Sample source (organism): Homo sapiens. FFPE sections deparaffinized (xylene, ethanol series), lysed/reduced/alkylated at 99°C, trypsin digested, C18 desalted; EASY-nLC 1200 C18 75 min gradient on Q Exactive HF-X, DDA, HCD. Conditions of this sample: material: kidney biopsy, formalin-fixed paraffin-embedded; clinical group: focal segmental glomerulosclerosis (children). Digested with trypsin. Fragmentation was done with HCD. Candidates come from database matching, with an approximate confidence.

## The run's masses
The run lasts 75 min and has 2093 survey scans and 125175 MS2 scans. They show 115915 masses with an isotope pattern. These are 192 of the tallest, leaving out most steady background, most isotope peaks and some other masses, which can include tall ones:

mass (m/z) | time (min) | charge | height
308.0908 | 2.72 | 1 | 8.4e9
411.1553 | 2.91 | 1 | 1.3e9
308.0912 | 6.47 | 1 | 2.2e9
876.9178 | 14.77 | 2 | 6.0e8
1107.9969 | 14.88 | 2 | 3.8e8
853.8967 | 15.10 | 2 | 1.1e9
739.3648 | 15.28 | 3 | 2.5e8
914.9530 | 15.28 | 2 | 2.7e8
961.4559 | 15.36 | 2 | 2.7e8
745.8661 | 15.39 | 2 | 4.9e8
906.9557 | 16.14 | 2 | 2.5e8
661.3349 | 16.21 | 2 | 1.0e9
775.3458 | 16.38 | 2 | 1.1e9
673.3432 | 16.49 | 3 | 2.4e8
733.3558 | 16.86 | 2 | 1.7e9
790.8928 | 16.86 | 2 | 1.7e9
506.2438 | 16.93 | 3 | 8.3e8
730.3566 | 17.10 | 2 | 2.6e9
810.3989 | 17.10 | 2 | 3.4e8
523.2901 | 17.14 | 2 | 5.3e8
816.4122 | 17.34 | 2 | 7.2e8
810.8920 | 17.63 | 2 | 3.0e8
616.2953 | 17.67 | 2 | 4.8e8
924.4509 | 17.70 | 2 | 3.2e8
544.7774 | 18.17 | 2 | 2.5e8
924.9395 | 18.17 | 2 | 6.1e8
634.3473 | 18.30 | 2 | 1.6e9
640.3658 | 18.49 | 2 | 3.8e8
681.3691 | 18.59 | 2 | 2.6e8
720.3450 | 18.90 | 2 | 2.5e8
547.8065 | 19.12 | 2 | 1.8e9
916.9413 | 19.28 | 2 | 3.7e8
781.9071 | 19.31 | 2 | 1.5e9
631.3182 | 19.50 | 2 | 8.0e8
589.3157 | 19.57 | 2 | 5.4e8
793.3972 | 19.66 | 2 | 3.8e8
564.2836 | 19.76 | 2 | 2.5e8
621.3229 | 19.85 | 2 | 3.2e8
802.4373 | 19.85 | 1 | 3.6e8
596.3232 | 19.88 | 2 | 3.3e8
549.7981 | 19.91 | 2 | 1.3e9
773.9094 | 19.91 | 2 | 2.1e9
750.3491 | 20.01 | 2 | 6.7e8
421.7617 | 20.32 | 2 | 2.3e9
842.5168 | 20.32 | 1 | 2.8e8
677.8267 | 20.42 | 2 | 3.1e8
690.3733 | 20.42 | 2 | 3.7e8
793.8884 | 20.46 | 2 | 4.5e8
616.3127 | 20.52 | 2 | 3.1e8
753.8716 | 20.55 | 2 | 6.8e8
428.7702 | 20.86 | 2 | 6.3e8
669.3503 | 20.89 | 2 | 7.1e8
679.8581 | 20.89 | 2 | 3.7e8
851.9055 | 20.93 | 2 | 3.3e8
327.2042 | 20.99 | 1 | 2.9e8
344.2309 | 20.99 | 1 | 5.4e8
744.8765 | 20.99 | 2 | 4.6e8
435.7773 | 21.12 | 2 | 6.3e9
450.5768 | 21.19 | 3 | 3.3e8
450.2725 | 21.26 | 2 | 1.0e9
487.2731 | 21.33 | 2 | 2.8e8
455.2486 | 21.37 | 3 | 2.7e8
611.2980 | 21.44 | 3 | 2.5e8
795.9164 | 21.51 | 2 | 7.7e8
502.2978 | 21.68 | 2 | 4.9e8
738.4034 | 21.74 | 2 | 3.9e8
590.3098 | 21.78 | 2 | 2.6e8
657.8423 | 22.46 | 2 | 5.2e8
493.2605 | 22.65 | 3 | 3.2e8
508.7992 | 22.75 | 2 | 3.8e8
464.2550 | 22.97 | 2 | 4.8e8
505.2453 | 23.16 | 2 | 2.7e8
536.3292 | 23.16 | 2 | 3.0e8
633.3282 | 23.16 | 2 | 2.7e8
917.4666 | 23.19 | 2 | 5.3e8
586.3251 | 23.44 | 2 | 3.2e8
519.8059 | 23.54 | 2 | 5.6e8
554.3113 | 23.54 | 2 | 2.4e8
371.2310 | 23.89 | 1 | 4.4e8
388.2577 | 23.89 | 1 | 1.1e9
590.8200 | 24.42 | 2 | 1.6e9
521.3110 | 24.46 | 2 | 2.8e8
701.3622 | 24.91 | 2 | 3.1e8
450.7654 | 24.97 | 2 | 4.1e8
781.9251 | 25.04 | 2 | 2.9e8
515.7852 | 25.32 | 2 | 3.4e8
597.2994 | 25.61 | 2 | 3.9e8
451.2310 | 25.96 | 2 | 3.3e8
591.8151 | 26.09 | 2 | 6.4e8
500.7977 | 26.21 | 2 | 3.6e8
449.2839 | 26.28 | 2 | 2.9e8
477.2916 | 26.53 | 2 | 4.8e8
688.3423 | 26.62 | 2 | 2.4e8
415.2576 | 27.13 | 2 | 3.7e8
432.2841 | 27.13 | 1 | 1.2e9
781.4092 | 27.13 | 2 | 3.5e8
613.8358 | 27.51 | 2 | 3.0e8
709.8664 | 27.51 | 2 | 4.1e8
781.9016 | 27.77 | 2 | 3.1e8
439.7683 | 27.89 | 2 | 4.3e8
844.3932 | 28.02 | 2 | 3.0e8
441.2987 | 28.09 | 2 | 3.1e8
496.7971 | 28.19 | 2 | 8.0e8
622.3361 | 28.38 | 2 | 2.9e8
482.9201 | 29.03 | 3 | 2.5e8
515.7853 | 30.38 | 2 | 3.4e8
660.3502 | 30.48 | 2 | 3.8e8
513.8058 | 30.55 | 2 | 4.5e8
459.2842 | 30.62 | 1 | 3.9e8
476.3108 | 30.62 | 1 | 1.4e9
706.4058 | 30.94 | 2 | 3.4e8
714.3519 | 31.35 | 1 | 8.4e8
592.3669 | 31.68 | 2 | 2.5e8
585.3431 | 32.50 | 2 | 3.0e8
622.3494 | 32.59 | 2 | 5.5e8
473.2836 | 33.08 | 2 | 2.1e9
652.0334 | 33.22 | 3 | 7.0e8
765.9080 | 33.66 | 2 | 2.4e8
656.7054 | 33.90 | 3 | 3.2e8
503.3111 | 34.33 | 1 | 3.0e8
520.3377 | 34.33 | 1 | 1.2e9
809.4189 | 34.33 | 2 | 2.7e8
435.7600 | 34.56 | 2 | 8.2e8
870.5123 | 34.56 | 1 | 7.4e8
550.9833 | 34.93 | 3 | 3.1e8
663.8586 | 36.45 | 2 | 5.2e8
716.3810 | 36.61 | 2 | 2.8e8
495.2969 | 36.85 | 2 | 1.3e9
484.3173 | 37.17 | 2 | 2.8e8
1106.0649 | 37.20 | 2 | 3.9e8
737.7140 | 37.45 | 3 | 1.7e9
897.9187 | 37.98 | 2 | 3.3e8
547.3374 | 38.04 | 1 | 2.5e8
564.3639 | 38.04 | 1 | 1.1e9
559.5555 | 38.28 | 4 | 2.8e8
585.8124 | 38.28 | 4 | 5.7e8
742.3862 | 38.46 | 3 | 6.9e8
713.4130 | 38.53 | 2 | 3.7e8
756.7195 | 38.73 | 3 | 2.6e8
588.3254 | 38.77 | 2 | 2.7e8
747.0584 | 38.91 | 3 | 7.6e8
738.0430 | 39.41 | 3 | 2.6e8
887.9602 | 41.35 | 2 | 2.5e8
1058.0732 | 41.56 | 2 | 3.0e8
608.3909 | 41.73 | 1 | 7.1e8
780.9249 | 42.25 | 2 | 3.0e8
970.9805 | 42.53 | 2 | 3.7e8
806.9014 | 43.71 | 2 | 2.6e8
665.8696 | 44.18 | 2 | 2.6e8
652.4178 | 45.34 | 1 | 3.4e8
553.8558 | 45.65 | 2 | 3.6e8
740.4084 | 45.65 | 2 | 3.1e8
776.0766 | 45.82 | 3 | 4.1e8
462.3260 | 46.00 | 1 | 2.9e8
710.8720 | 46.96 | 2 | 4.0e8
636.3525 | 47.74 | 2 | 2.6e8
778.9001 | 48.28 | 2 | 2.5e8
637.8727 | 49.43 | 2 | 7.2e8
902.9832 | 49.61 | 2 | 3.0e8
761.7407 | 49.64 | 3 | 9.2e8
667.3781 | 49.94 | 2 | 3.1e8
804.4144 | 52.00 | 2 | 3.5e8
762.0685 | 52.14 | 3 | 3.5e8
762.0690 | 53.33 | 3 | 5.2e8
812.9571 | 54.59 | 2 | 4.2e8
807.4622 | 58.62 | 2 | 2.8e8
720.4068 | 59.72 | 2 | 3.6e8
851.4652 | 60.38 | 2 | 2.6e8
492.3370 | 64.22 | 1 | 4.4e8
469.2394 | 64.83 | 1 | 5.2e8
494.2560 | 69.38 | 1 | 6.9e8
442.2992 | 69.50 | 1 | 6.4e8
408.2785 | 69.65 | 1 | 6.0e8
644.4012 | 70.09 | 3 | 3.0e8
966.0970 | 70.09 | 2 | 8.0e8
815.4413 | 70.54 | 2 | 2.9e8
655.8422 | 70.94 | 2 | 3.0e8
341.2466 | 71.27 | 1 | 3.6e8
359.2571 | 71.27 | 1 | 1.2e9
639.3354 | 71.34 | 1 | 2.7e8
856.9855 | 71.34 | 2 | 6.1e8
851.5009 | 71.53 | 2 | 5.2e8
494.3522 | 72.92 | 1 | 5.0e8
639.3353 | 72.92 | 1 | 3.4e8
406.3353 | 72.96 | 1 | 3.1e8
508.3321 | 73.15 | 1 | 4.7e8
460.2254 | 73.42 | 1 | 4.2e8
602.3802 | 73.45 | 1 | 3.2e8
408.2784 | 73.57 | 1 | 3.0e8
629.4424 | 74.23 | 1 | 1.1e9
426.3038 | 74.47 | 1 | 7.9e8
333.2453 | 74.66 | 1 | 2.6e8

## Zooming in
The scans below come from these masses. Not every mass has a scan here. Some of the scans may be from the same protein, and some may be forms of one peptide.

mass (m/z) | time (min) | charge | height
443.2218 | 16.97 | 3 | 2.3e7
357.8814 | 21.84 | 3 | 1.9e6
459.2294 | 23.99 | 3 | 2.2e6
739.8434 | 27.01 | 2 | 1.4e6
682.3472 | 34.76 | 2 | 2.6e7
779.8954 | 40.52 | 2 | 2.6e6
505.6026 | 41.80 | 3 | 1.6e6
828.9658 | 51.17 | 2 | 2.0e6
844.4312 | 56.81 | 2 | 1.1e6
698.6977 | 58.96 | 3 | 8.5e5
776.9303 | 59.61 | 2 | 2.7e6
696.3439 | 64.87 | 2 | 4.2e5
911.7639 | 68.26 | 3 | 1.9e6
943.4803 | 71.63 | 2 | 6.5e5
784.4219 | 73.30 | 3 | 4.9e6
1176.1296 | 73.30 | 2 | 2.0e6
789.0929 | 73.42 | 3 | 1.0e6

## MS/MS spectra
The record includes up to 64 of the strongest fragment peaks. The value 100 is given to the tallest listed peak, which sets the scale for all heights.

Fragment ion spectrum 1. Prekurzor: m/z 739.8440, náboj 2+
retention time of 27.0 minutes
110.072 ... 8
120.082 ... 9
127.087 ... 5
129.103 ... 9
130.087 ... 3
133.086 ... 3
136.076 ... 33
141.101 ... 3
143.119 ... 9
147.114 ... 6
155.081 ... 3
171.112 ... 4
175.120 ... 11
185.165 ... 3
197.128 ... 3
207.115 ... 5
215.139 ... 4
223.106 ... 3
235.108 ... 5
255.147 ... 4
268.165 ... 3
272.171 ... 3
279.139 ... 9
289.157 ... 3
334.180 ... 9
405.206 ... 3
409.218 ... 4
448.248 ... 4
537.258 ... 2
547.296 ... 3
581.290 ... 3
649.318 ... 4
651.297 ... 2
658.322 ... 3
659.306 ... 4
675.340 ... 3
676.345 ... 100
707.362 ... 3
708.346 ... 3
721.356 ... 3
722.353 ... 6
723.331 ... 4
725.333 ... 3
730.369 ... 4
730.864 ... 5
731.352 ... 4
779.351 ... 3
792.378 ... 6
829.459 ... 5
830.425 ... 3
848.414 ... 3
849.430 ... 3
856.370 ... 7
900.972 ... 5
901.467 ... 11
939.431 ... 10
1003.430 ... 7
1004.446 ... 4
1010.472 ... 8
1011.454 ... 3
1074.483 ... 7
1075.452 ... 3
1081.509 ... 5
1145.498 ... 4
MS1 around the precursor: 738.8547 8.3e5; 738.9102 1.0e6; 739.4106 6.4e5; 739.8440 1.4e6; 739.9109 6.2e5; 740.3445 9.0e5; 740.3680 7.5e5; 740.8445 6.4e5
Best candidate: unassigned

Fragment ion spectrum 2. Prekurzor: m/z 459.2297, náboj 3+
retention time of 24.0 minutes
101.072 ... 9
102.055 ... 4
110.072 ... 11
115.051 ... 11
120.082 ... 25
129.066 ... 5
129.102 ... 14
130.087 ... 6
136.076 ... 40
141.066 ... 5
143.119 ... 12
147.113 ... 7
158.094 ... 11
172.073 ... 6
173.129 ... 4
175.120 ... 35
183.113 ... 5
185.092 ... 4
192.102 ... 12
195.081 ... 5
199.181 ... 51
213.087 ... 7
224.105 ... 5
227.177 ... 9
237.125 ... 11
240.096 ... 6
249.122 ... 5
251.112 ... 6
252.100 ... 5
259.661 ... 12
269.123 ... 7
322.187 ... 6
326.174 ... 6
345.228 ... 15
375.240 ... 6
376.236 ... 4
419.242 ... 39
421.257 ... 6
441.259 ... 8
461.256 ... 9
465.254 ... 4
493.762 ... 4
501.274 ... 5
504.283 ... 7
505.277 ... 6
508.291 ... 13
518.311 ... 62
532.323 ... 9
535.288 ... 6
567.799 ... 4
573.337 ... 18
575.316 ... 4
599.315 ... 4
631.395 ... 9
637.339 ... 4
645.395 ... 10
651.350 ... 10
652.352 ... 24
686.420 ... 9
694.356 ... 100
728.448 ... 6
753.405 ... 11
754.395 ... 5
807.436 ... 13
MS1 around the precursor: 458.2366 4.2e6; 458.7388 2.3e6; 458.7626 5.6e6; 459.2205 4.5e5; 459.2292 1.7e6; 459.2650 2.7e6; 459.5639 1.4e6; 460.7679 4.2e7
Best candidate: GGGAM(ox)GHM(ox)LLPFR (confident, 99%)
Protein: Epimerase family protein SDR39U1 (SDR39U1, Q9NRG7)
Fragment ions:
* 175.120 = y1
* 322.187 = y2
* 419.242 = y3
* 532.323 = y4
* 465.254 = y7^2
* 493.762 = y8^2
* 115.051 = b2
* 172.073 = b3
* 158.094 = y1-NH3
* 728.448 = y6-CH4SO
* 110.072 = Imm-H
* 120.082 = Imm-F

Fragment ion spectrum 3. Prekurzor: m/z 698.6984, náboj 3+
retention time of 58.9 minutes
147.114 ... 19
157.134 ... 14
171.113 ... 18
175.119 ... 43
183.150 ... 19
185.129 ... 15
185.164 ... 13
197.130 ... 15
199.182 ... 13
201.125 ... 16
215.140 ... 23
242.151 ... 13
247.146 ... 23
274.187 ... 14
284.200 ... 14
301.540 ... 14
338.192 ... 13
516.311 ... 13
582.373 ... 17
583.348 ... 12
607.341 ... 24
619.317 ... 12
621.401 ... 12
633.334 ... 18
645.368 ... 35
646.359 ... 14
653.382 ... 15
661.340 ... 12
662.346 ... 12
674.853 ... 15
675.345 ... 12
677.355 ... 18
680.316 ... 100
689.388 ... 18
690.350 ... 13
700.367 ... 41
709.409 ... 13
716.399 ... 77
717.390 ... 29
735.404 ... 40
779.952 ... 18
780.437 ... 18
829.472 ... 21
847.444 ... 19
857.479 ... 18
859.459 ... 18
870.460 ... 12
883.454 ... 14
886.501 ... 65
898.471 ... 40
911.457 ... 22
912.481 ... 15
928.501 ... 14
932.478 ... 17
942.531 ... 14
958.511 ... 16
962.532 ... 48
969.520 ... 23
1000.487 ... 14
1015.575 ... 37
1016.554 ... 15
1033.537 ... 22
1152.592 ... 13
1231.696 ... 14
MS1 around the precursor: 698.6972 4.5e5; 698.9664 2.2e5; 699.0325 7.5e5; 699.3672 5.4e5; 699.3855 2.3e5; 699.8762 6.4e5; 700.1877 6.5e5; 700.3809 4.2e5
Best candidate: TK(me)YSLQYYM(ox)GLAEELVR (fairly confident, 85%)
Protein: Pyruvate carboxylase, mitochondrial (PC, P11498)
Fragment ions:
* 175.119 = y1
* 274.187 = y2
* 516.311 = y4
* 645.368 = y5
* 716.399 = y6
* 829.472 = y7
* 886.501 = y8
* 1033.537 = y9
* 607.341 = b5
* 735.404 = b6
* 898.471 = b7
* 717.390 = b6-H2O
* 677.355 = precursor-CH4SO^3
* 242.151 = internal GLA

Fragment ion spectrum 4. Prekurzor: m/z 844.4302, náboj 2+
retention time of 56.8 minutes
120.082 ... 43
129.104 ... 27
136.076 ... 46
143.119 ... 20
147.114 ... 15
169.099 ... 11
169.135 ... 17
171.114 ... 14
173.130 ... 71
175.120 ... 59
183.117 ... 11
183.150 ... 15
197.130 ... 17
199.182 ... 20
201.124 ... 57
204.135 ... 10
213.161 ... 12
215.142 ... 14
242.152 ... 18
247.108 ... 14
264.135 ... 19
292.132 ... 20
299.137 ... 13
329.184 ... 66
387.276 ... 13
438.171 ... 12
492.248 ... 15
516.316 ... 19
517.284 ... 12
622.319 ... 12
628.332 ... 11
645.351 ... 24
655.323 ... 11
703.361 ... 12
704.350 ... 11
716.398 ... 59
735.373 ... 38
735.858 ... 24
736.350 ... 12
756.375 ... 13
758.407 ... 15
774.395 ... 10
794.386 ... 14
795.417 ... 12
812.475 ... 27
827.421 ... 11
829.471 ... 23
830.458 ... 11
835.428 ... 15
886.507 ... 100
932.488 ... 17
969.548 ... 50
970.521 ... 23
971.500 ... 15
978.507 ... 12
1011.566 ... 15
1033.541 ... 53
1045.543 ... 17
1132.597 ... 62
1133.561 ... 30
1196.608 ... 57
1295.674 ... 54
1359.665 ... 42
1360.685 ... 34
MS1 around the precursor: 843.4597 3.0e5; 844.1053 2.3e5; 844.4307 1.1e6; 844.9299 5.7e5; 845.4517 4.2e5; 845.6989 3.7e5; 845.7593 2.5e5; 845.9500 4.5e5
Against scan 3, this peptide measures about 406.23 Da lighter. Recurring here: that scan's y1, y4, y6, y7, y8 and y9. Moved by the same mass: scan 3's b6 to 329.184 (b3 here), b7 to 492.248 (b4 here).
Best candidate: SLQYYM(ox)GLAEELVR (confident, 99%)
Protein: Pyruvate carboxylase, mitochondrial (PC, P11498)
Fragment ions:
* 175.120 = y1
* 387.276 = y3
* 516.316 = y4
* 645.351 = y5
* 716.398 = y6
* 829.471 = y7
* 886.507 = y8
* 1033.541 = y9
* 1196.608 = y10
* 1359.665 = y11
* 201.124 = b2
* 329.184 = b3
* 492.248 = b4
* 628.332 = y5-NH3
* 969.548 = y9-CH4SO
* 1295.674 = y11-CH4SO
* 735.858 = y12-NH3^2
* 183.117 = b2-H2O
* 173.130 = a2
* 835.428 = precursor-H2O^2
* 143.119 = internal GL-CO
* 171.114 = internal GL
* 213.161 = internal LV
* 242.152 = internal LQ
* 264.135 = internal QY-CO
* 292.132 = internal QY
* 136.076 = Imm-Y

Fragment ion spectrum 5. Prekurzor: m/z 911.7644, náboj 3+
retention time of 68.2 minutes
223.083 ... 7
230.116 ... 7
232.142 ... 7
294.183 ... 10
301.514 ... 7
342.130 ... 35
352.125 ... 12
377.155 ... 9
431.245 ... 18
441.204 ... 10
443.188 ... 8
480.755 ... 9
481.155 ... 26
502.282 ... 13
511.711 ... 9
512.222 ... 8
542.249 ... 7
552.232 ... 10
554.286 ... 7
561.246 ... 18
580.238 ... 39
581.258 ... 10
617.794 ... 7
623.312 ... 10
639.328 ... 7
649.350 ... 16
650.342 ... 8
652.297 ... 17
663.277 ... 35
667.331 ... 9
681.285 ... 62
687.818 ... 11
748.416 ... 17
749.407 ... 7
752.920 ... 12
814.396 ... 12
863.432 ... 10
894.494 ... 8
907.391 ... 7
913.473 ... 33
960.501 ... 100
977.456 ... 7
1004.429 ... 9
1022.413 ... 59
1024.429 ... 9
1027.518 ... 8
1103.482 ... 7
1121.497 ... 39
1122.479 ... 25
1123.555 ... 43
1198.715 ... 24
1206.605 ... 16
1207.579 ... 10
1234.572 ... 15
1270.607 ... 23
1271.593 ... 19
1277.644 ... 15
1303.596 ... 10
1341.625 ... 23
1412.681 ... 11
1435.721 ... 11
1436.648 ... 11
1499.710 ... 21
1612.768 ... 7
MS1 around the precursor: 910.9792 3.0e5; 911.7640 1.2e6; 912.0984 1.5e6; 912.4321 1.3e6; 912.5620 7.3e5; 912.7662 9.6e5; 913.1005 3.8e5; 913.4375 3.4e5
Best candidate: (fo)-HGEEVTPEDVLSAAM(ox)YPDVFAHFK (leaning, 80%)
Protein: Pyruvate carboxylase, mitochondrial (PC, P11498), if the peptide is right
Fragment ions:
* 294.183 = y2
* 431.245 = y3
* 502.282 = y4
* 649.350 = y5
* 748.416 = y6
* 863.432 = y7
* 960.501 = y8
* 480.755 = y8^2
* 1123.555 = y9
* 1270.607 = y10
* 1341.625 = y11
* 1412.681 = y12
* 1499.710 = y13
* 1612.768 = y14
* 223.083 = b2
* 352.125 = b3
* 580.238 = b5
* 681.285 = b6
* 907.391 = b8
* 1022.413 = b9
* 511.711 = b9^2
* 1121.497 = b10
* 561.246 = b10^2
* 1234.572 = b11
* 617.794 = b11^2
* 1206.605 = y10-CH4SO
* 1277.644 = y11-CH4SO
* 663.277 = b6-H2O
* 1103.482 = b10-H2O
* 552.232 = b10-H2O^2
* 1303.596 = b12-H2O
* 652.297 = b12-H2O^2
* 687.818 = b13-H2O^2
* 230.116 = internal SAA
* 342.130 = internal PED
* 441.204 = internal PEDV
* 554.286 = internal PEDVL

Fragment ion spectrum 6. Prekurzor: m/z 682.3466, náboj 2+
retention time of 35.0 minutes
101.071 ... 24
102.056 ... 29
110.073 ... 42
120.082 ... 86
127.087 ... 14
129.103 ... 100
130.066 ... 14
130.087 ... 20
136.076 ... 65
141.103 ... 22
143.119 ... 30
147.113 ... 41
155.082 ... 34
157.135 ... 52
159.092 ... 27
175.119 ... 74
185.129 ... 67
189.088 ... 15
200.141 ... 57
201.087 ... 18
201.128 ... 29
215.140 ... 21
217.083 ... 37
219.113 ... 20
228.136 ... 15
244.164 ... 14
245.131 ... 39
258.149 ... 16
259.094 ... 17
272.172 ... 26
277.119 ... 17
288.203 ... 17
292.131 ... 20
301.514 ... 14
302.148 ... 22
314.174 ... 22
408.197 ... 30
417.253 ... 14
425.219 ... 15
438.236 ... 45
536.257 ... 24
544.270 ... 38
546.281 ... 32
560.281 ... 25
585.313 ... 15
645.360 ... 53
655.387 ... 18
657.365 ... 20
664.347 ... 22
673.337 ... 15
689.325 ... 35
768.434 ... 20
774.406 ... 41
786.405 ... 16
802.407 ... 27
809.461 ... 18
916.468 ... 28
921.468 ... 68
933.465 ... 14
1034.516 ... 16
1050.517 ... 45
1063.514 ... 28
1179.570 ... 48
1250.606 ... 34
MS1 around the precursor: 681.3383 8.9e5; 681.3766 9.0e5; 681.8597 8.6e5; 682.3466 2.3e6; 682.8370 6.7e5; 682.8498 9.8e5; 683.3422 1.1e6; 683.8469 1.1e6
Best candidate: IAEEFEVELER (confident, 99%)
Protein: Pyruvate carboxylase, mitochondrial (PC, P11498)
Fragment ions:
* 175.119 = y1
* 417.253 = y3
* 546.281 = y4
* 645.360 = y5
* 774.406 = y6
* 921.468 = y7
* 1050.517 = y8
* 1179.570 = y9
* 1250.606 = y10
* 185.129 = b2
* 314.174 = b3
* 157.135 = a2
* 673.337 = precursor-H2O^2
* 102.056 = Imm-E
* 120.082 = Imm-F

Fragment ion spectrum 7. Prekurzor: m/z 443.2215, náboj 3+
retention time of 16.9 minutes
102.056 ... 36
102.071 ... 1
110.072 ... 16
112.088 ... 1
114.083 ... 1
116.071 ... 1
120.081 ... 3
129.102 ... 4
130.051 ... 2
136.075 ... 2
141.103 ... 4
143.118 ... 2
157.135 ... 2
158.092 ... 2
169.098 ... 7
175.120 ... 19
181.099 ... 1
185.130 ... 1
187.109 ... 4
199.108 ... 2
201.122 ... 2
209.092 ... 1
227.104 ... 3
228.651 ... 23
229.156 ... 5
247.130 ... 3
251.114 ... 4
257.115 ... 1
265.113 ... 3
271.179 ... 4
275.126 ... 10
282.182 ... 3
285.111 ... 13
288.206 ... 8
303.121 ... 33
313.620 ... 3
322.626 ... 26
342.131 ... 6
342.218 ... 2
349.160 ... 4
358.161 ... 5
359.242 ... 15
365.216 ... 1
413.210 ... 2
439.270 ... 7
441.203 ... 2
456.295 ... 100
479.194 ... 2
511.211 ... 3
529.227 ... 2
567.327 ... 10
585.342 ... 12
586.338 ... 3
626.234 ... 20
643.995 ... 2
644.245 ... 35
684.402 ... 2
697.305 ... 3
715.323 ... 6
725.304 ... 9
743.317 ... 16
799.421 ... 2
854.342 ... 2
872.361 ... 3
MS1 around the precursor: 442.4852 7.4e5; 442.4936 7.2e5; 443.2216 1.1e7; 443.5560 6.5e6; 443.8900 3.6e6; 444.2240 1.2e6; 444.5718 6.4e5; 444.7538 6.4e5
Best candidate: ALTYM(ox)M(ox)EALPR (tentative, 45%); else ALTYM(ox)M(ox)EAPLR (doubtful, 30%)
The order of two neighbouring residues is in doubt.
Protein: E3 ubiquitin-protein ligase TRIP12 (TRIP12, Q14669), if the peptide is right
Fragment ions (first sequence):
* 175.120 = y1
* 456.295 = y4
* 228.651 = y4^2
* 585.342 = y5
* 185.130 = b2
* 743.317 = b6
* 872.361 = b7
* 158.092 = y1-NH3
* 439.270 = y4-NH3
* 567.327 = y5-H2O
* 725.304 = b6-H2O
* 854.342 = b7-H2O
* 157.135 = a2
* 715.323 = a6
* 282.182 = internal ALP
* 102.056 = Imm-E
* 112.088 = Imm-R-NH3
* 136.075 = Imm-Y

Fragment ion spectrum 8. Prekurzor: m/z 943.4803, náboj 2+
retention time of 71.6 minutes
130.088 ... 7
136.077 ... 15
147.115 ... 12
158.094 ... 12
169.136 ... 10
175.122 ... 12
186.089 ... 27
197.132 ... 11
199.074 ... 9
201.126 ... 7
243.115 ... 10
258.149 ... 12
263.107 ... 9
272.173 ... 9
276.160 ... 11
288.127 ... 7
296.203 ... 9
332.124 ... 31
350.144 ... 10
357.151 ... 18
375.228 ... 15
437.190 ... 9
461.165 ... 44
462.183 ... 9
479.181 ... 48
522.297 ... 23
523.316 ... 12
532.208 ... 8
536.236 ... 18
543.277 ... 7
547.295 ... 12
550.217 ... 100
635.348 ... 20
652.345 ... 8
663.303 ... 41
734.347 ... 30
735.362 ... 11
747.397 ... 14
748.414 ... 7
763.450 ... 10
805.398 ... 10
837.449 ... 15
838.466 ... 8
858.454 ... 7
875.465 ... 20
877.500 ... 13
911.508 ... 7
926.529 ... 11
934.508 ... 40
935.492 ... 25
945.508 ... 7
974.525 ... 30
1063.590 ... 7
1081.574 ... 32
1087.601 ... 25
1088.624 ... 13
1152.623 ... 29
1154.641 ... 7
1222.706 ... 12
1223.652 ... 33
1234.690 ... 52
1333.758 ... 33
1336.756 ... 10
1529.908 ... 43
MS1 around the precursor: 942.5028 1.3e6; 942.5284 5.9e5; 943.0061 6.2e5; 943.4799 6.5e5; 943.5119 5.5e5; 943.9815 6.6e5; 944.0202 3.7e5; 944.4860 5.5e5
Best candidate: (fo)-AYSEALAAFGNGALFVEK (fairly confident, 90%)
Protein: Pyruvate carboxylase, mitochondrial (PC, P11498)
Fragment ions:
* 147.115 = y1
* 276.160 = y2
* 375.228 = y3
* 522.297 = y4
* 763.450 = y7
* 877.500 = y8
* 934.508 = y9
* 1081.574 = y10
* 1152.623 = y11
* 1223.652 = y12
* 1336.756 = y13
* 263.107 = b2
* 350.144 = b3
* 479.181 = b4
* 550.217 = b5
* 663.303 = b6
* 734.347 = b7
* 130.088 = y1-NH3
* 258.149 = y2-H2O
* 332.124 = b3-H2O
* 461.165 = b4-H2O
* 532.208 = b5-H2O
* 136.077 = Imm-Y

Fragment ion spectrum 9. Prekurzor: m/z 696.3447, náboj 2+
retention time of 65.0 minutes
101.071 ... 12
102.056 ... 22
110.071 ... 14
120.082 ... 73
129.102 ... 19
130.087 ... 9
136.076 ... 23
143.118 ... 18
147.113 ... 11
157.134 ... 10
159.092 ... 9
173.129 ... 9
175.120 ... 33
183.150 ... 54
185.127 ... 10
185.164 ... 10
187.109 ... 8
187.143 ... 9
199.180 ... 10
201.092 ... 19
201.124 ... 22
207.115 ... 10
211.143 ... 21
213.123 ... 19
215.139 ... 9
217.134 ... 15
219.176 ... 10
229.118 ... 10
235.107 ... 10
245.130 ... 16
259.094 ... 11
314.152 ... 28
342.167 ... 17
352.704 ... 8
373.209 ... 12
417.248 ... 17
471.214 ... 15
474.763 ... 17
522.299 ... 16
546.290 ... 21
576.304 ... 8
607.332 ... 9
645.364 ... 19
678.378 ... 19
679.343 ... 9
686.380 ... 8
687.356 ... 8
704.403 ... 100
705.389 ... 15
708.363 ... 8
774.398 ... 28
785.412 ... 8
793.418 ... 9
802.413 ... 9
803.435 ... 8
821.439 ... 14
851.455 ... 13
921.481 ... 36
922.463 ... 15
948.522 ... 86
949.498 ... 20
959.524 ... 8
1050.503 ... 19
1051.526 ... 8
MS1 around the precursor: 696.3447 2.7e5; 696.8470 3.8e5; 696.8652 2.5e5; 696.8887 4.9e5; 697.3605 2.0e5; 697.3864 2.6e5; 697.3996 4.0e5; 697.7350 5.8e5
Compared with scan 6, this peptide measures about 28.00 Da heavier. Shared peaks include that scan's y1, y3, y4, y5, y6, y7 and y8. Moved by the same mass: that scan's b2 to 213.123, b3 to 342.167.
Best candidate: (fo)-IAEEFEVELER (fairly confident, 90%)
Protein: Pyruvate carboxylase, mitochondrial (PC, P11498)
Fragment ions:
* 175.120 = y1
* 417.248 = y3
* 546.290 = y4
* 645.364 = y5
* 774.398 = y6
* 921.481 = y7
* 1050.503 = y8
* 213.123 = b2
* 342.167 = b3
* 471.214 = b4
* 185.127 = a2
* 102.056 = Imm-E
* 120.082 = Imm-F

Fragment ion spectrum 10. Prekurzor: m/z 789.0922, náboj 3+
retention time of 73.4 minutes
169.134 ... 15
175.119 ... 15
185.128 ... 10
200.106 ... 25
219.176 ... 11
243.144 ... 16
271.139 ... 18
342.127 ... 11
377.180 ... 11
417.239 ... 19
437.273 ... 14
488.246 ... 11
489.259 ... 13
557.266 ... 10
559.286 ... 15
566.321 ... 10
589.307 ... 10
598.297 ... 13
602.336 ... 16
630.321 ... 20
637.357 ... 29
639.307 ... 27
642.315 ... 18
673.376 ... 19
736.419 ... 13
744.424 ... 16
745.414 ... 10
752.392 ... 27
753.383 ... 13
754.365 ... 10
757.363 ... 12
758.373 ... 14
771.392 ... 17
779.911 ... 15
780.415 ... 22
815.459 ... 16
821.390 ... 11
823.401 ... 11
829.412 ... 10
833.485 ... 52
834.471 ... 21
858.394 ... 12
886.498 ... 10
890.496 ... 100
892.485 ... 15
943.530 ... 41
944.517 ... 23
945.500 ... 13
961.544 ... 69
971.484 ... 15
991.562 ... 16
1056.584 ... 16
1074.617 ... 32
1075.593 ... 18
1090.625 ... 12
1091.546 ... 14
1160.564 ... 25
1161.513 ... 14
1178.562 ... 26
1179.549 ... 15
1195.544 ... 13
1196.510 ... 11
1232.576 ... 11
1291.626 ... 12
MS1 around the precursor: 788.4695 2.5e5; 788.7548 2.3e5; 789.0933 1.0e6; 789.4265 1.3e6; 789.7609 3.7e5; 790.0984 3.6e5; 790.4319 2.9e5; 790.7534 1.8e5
Best candidate: AGAAPYVQAFDSLLAGPVAEYLK(me) (leaning, 70%); else AGAAPYVQAFDSLLAGPVAE(me)YLK (doubtful, 10%)
These differ only in where the modification sits.
Protein: Adenylyl cyclase-associated protein 1 (CAP1, Q01518), if the peptide is right
Fragment ions (first sequence):
* 437.273 = y3
* 566.321 = y4
* 637.357 = y5
* 736.419 = y6
* 833.485 = y7
* 417.239 = y7^2
* 890.496 = y8
* 961.544 = y9
* 1074.617 = y10
* 200.106 = b3
* 271.139 = b4
* 630.321 = b7
* 758.373 = b8
* 829.412 = b9
* 1178.562 = b12
* 1291.626 = b13
* 815.459 = y7-H2O
* 943.530 = y9-H2O
* 944.517 = y9-NH3
* 1161.513 = b12-NH3
* 243.144 = a4
* 185.128 = internal LA
* 488.246 = internal PYVQ
* 559.286 = internal PYVQA

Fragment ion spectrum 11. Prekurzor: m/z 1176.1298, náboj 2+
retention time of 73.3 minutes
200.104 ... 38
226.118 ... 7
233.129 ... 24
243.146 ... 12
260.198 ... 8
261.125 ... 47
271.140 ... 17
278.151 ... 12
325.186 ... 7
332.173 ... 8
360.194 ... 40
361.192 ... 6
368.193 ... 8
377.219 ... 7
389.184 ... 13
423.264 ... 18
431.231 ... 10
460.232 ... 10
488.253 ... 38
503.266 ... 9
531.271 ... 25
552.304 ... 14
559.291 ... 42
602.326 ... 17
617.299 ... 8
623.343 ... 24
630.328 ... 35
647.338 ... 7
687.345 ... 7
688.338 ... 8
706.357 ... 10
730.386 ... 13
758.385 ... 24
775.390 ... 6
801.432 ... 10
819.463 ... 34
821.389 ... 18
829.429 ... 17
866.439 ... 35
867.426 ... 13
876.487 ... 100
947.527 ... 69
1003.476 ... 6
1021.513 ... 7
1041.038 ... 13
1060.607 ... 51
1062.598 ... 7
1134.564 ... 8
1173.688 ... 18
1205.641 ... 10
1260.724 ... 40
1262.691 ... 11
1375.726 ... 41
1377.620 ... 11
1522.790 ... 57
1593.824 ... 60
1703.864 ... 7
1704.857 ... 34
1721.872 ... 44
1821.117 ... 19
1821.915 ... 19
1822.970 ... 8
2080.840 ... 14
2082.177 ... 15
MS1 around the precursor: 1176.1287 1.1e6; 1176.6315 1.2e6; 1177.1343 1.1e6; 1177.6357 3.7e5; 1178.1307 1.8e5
Best candidate: AGAAPYVQAFDSLLAGPVAEYLK (confident, 99%)
Protein: Adenylyl cyclase-associated protein 1 (CAP1, Q01518)
Fragment ions:
* 260.198 = y2
* 423.264 = y3
* 552.304 = y4
* 623.343 = y5
* 819.463 = y7
* 876.487 = y8
* 947.527 = y9
* 1060.607 = y10
* 1173.688 = y11
* 1260.724 = y12
* 1041.038 = y19^2
* 200.104 = b3
* 271.140 = b4
* 368.193 = b5
* 630.328 = b7
* 758.385 = b8
* 829.429 = b9
* 243.146 = a4
* 730.386 = a8
* 801.432 = a9
* 226.118 = internal AGP
* 233.129 = internal PY-CO
* 261.125 = internal PY
* 325.186 = internal AGPV
* 360.194 = internal PYV
* 431.231 = internal APYV
* 488.253 = internal PYVQ
* 559.291 = internal PYVQA
* 706.357 = internal PYVQAF

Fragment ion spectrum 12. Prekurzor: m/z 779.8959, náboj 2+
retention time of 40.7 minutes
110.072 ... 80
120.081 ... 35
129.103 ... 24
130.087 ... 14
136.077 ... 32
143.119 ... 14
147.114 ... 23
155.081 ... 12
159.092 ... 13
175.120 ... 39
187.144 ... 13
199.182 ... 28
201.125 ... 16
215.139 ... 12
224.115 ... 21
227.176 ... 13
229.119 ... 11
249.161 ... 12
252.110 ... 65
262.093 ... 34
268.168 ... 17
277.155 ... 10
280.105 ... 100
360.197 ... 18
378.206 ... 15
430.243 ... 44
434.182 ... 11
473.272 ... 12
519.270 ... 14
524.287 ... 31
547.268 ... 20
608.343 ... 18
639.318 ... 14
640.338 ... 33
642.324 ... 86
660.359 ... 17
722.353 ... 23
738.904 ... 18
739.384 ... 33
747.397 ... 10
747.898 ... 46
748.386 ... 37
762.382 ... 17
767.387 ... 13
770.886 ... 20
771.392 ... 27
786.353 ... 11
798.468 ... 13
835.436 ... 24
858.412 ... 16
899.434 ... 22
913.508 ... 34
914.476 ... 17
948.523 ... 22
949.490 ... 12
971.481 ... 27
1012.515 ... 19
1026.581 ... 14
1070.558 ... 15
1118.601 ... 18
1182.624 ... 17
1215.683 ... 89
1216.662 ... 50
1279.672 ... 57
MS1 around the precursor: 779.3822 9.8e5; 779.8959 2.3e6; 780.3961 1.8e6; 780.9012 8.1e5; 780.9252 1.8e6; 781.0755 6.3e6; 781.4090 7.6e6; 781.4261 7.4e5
Best candidate: (fo)-NHPGLLLM(ox)DTTFR (leaning, 80%)
Protein: Pyruvate carboxylase, mitochondrial (PC, P11498), if the peptide is right
Fragment ions:
* 175.120 = y1
* 524.287 = y4
* 639.318 = y5
* 786.353 = y6
* 899.434 = y7
* 1012.515 = y8
* 1182.624 = y10
* 1279.672 = y11
* 640.338 = y11^2
* 280.105 = b2
* 434.182 = b4
* 547.268 = b5
* 660.359 = b6
* 722.353 = y6-CH4SO
* 835.436 = y7-CH4SO
* 948.523 = y8-CH4SO
* 1215.683 = y11-CH4SO
* 608.343 = y11-CH4SO^2
* 262.093 = b2-H2O
* 642.324 = b6-H2O
* 252.110 = a2
* 519.270 = a5
* 747.898 = precursor-CH4SO^2
* 770.886 = precursor-H2O^2
* 771.392 = precursor-NH3^2
* 155.081 = internal PG
* 199.182 = internal LL-CO
* 227.176 = internal LL
* 268.168 = internal PGL
* 110.072 = Imm-H
* 120.081 = Imm-F

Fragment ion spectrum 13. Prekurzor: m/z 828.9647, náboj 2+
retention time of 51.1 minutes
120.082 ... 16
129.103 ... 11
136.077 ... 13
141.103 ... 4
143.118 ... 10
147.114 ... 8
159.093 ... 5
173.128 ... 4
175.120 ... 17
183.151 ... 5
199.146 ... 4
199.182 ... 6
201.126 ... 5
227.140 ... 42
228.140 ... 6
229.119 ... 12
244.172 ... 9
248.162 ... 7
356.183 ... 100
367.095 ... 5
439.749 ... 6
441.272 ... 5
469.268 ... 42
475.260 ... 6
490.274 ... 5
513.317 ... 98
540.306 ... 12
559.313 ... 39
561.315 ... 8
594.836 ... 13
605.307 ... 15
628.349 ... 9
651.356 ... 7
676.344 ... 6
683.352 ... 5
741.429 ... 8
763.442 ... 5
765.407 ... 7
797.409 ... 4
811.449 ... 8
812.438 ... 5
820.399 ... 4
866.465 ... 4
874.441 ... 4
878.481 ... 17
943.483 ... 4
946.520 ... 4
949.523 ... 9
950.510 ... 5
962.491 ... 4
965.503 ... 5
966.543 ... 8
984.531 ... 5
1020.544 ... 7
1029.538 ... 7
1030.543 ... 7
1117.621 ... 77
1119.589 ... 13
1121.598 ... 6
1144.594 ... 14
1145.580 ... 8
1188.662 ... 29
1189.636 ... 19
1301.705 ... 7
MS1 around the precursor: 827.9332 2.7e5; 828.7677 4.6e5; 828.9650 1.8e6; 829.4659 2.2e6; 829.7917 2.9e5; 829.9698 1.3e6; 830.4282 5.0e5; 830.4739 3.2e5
Best candidate: (fo)-VVEIAPAAHLDPQLR (fairly confident, 85%)
Protein: Pyruvate carboxylase, mitochondrial (PC, P11498)
Fragment ions:
* 175.120 = y1
* 513.317 = y4
* 628.349 = y5
* 741.429 = y6
* 878.481 = y7
* 439.749 = y7^2
* 949.523 = y8
* 475.260 = y8^2
* 1117.621 = y10
* 559.313 = y10^2
* 1188.662 = y11
* 594.836 = y11^2
* 227.140 = b2
* 356.183 = b3
* 469.268 = b4
* 540.306 = b5
* 1144.594 = b11
* 199.146 = a2
* 441.272 = a4
* 201.126 = internal VE-CO
* 229.119 = internal VE
* 605.307 = internal PAAHLD

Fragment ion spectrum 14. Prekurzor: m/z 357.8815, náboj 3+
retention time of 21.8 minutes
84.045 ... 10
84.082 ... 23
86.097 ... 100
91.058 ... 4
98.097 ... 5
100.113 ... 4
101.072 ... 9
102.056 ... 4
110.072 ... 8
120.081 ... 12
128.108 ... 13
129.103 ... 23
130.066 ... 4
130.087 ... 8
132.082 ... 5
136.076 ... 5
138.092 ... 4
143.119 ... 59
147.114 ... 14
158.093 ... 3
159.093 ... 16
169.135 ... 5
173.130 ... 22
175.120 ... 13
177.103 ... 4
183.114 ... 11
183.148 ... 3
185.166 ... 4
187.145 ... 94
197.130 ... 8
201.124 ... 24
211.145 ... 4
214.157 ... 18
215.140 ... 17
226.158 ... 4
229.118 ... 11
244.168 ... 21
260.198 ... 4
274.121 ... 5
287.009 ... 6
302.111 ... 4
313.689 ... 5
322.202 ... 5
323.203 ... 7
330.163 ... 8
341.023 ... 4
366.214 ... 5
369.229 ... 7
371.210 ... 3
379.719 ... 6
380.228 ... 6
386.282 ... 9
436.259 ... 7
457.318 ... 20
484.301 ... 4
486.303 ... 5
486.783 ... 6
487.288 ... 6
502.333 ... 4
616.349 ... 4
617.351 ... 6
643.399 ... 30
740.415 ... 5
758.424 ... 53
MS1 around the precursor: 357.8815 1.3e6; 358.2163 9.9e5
Best candidate: VTLDWAK(me)PK (fairly confident, 90%)
Protein: Nucleolin (NCL, P19338)
Fragment ions:
* 147.114 = y1
* 244.168 = y2
* 386.282 = y3
* 457.318 = y4
* 643.399 = y5
* 322.202 = y5^2
* 758.424 = y6
* 379.719 = y6^2
* 436.259 = y7^2
* 486.783 = y8^2
* 201.124 = b2
* 129.103 = y1-H2O
* 130.087 = y1-NH3
* 226.158 = y2-H2O
* 313.689 = y5-NH3^2
* 740.415 = y6-H2O
* 183.114 = b2-H2O
* 173.130 = a2
* 187.145 = internal TL-CO
* 197.130 = internal TL-H2O
* 214.157 = internal AK(me)
* 215.140 = internal TL
* 84.082 = Imm-K-NH3
* 86.097 = Imm-L/I
* 159.093 = Imm-W
* 487.288 = y8^2 13C

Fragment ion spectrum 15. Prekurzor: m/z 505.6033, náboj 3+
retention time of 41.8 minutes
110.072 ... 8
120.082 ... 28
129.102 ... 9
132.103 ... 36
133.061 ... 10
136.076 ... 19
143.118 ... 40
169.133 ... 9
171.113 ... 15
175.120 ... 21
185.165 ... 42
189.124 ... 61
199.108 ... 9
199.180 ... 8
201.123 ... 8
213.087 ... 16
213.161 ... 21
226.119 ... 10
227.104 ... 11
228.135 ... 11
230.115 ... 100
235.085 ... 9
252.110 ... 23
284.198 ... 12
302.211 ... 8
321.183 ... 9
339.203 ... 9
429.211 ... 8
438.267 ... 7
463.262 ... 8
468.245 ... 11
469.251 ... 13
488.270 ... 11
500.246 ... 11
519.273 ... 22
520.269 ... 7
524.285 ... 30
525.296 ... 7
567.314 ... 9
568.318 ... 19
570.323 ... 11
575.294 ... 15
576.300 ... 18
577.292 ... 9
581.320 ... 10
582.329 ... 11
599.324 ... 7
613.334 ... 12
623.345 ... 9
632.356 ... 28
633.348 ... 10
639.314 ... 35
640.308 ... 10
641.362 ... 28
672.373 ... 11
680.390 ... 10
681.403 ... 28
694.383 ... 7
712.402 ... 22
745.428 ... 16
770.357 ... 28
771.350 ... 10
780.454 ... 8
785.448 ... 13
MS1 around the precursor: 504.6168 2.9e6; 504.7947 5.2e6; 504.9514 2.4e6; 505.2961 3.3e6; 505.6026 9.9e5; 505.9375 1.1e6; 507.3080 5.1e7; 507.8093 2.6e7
Best candidate: NHPGLLLMDTTFR (confident, 99%)
Protein: Pyruvate carboxylase, mitochondrial (PC, P11498)
Fragment ions:
* 175.120 = y1
* 524.285 = y4
* 639.314 = y5
* 770.357 = y6
* 252.110 = b2
* 519.273 = b5
* 632.356 = b6
* 745.428 = b7
* 623.345 = y11-H2O^2
* 235.085 = b2-NH3
* 284.198 = internal GLL
* 110.072 = Imm-H
* 120.082 = Imm-F

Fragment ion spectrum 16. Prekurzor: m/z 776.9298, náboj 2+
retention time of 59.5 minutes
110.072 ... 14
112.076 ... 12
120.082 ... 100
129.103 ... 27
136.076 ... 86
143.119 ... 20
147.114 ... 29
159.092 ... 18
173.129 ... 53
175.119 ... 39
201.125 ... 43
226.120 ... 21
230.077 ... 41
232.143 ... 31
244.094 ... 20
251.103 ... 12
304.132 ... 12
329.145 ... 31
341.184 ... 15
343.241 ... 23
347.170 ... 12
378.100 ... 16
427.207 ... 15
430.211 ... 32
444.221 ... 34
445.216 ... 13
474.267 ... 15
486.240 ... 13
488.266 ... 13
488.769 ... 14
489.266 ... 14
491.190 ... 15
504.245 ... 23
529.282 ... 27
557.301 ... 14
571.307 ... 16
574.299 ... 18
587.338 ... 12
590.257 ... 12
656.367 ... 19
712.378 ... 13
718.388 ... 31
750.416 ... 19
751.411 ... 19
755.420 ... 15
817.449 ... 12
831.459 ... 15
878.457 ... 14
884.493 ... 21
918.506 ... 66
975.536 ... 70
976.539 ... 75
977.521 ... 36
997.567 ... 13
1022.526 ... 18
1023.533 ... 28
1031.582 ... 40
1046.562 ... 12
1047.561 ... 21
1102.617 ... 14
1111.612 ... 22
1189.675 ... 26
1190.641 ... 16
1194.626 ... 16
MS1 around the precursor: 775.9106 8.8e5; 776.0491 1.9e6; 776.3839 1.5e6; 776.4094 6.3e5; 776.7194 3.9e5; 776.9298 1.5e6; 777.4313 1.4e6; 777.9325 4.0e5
Best candidate: no reliable match
Part of the spectrum fits: DNVLNLEVVLPDGR/2 at m/z 776.93, with y1 175.119, b2 230.077, b3 329.145, y3 347.170, y4 444.221, y5 557.301, y9 997.567, y10 1111.612

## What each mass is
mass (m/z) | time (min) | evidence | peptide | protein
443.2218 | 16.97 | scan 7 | ALTYM(ox)M(ox)EALPR (only a guess) | TRIP12, if the peptide is right
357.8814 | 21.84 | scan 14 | VTLDWAK(me)PK | NCL
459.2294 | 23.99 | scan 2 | GGGAM(ox)GHM(ox)LLPFR | SDR39U1
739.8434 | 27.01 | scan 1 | not assigned | -
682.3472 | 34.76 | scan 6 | IAEEFEVELER | PC
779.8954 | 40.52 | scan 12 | (fo)-NHPGLLLM(ox)DTTFR (uncertain) | PC, if the peptide is right
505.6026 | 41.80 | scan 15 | NHPGLLLMDTTFR | PC
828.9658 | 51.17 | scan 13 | (fo)-VVEIAPAAHLDPQLR | PC
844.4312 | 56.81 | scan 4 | SLQYYM(ox)GLAEELVR | PC
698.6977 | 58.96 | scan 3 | TK(me)YSLQYYM(ox)GLAEELVR | PC
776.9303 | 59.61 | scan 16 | not assigned | -
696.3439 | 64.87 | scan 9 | (fo)-IAEEFEVELER | PC
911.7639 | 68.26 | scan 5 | (fo)-HGEEVTPEDVLSAAM(ox)YPDVFAHFK (uncertain) | PC, if the peptide is right
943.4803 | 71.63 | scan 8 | (fo)-AYSEALAAFGNGALFVEK | PC
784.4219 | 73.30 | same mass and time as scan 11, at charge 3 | AGAAPYVQAFDSLLAGPVAEYLK | CAP1
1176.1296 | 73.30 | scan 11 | AGAAPYVQAFDSLLAGPVAEYLK | CAP1
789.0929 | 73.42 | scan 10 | AGAAPYVQAFDSLLAGPVAEYLK(me) (uncertain) | CAP1, if the peptide is right

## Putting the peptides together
- Scans 3, 4, 6, 8, 9, 13 and 15: 6 peptides of Pyruvate carboxylase, mitochondrial (PC, P11498). These scans cover residues 220-237, 274-288, 559-571, 716-732 and 1044-1054 of its 1178 residues. Scans 5 and 12 may belong here too.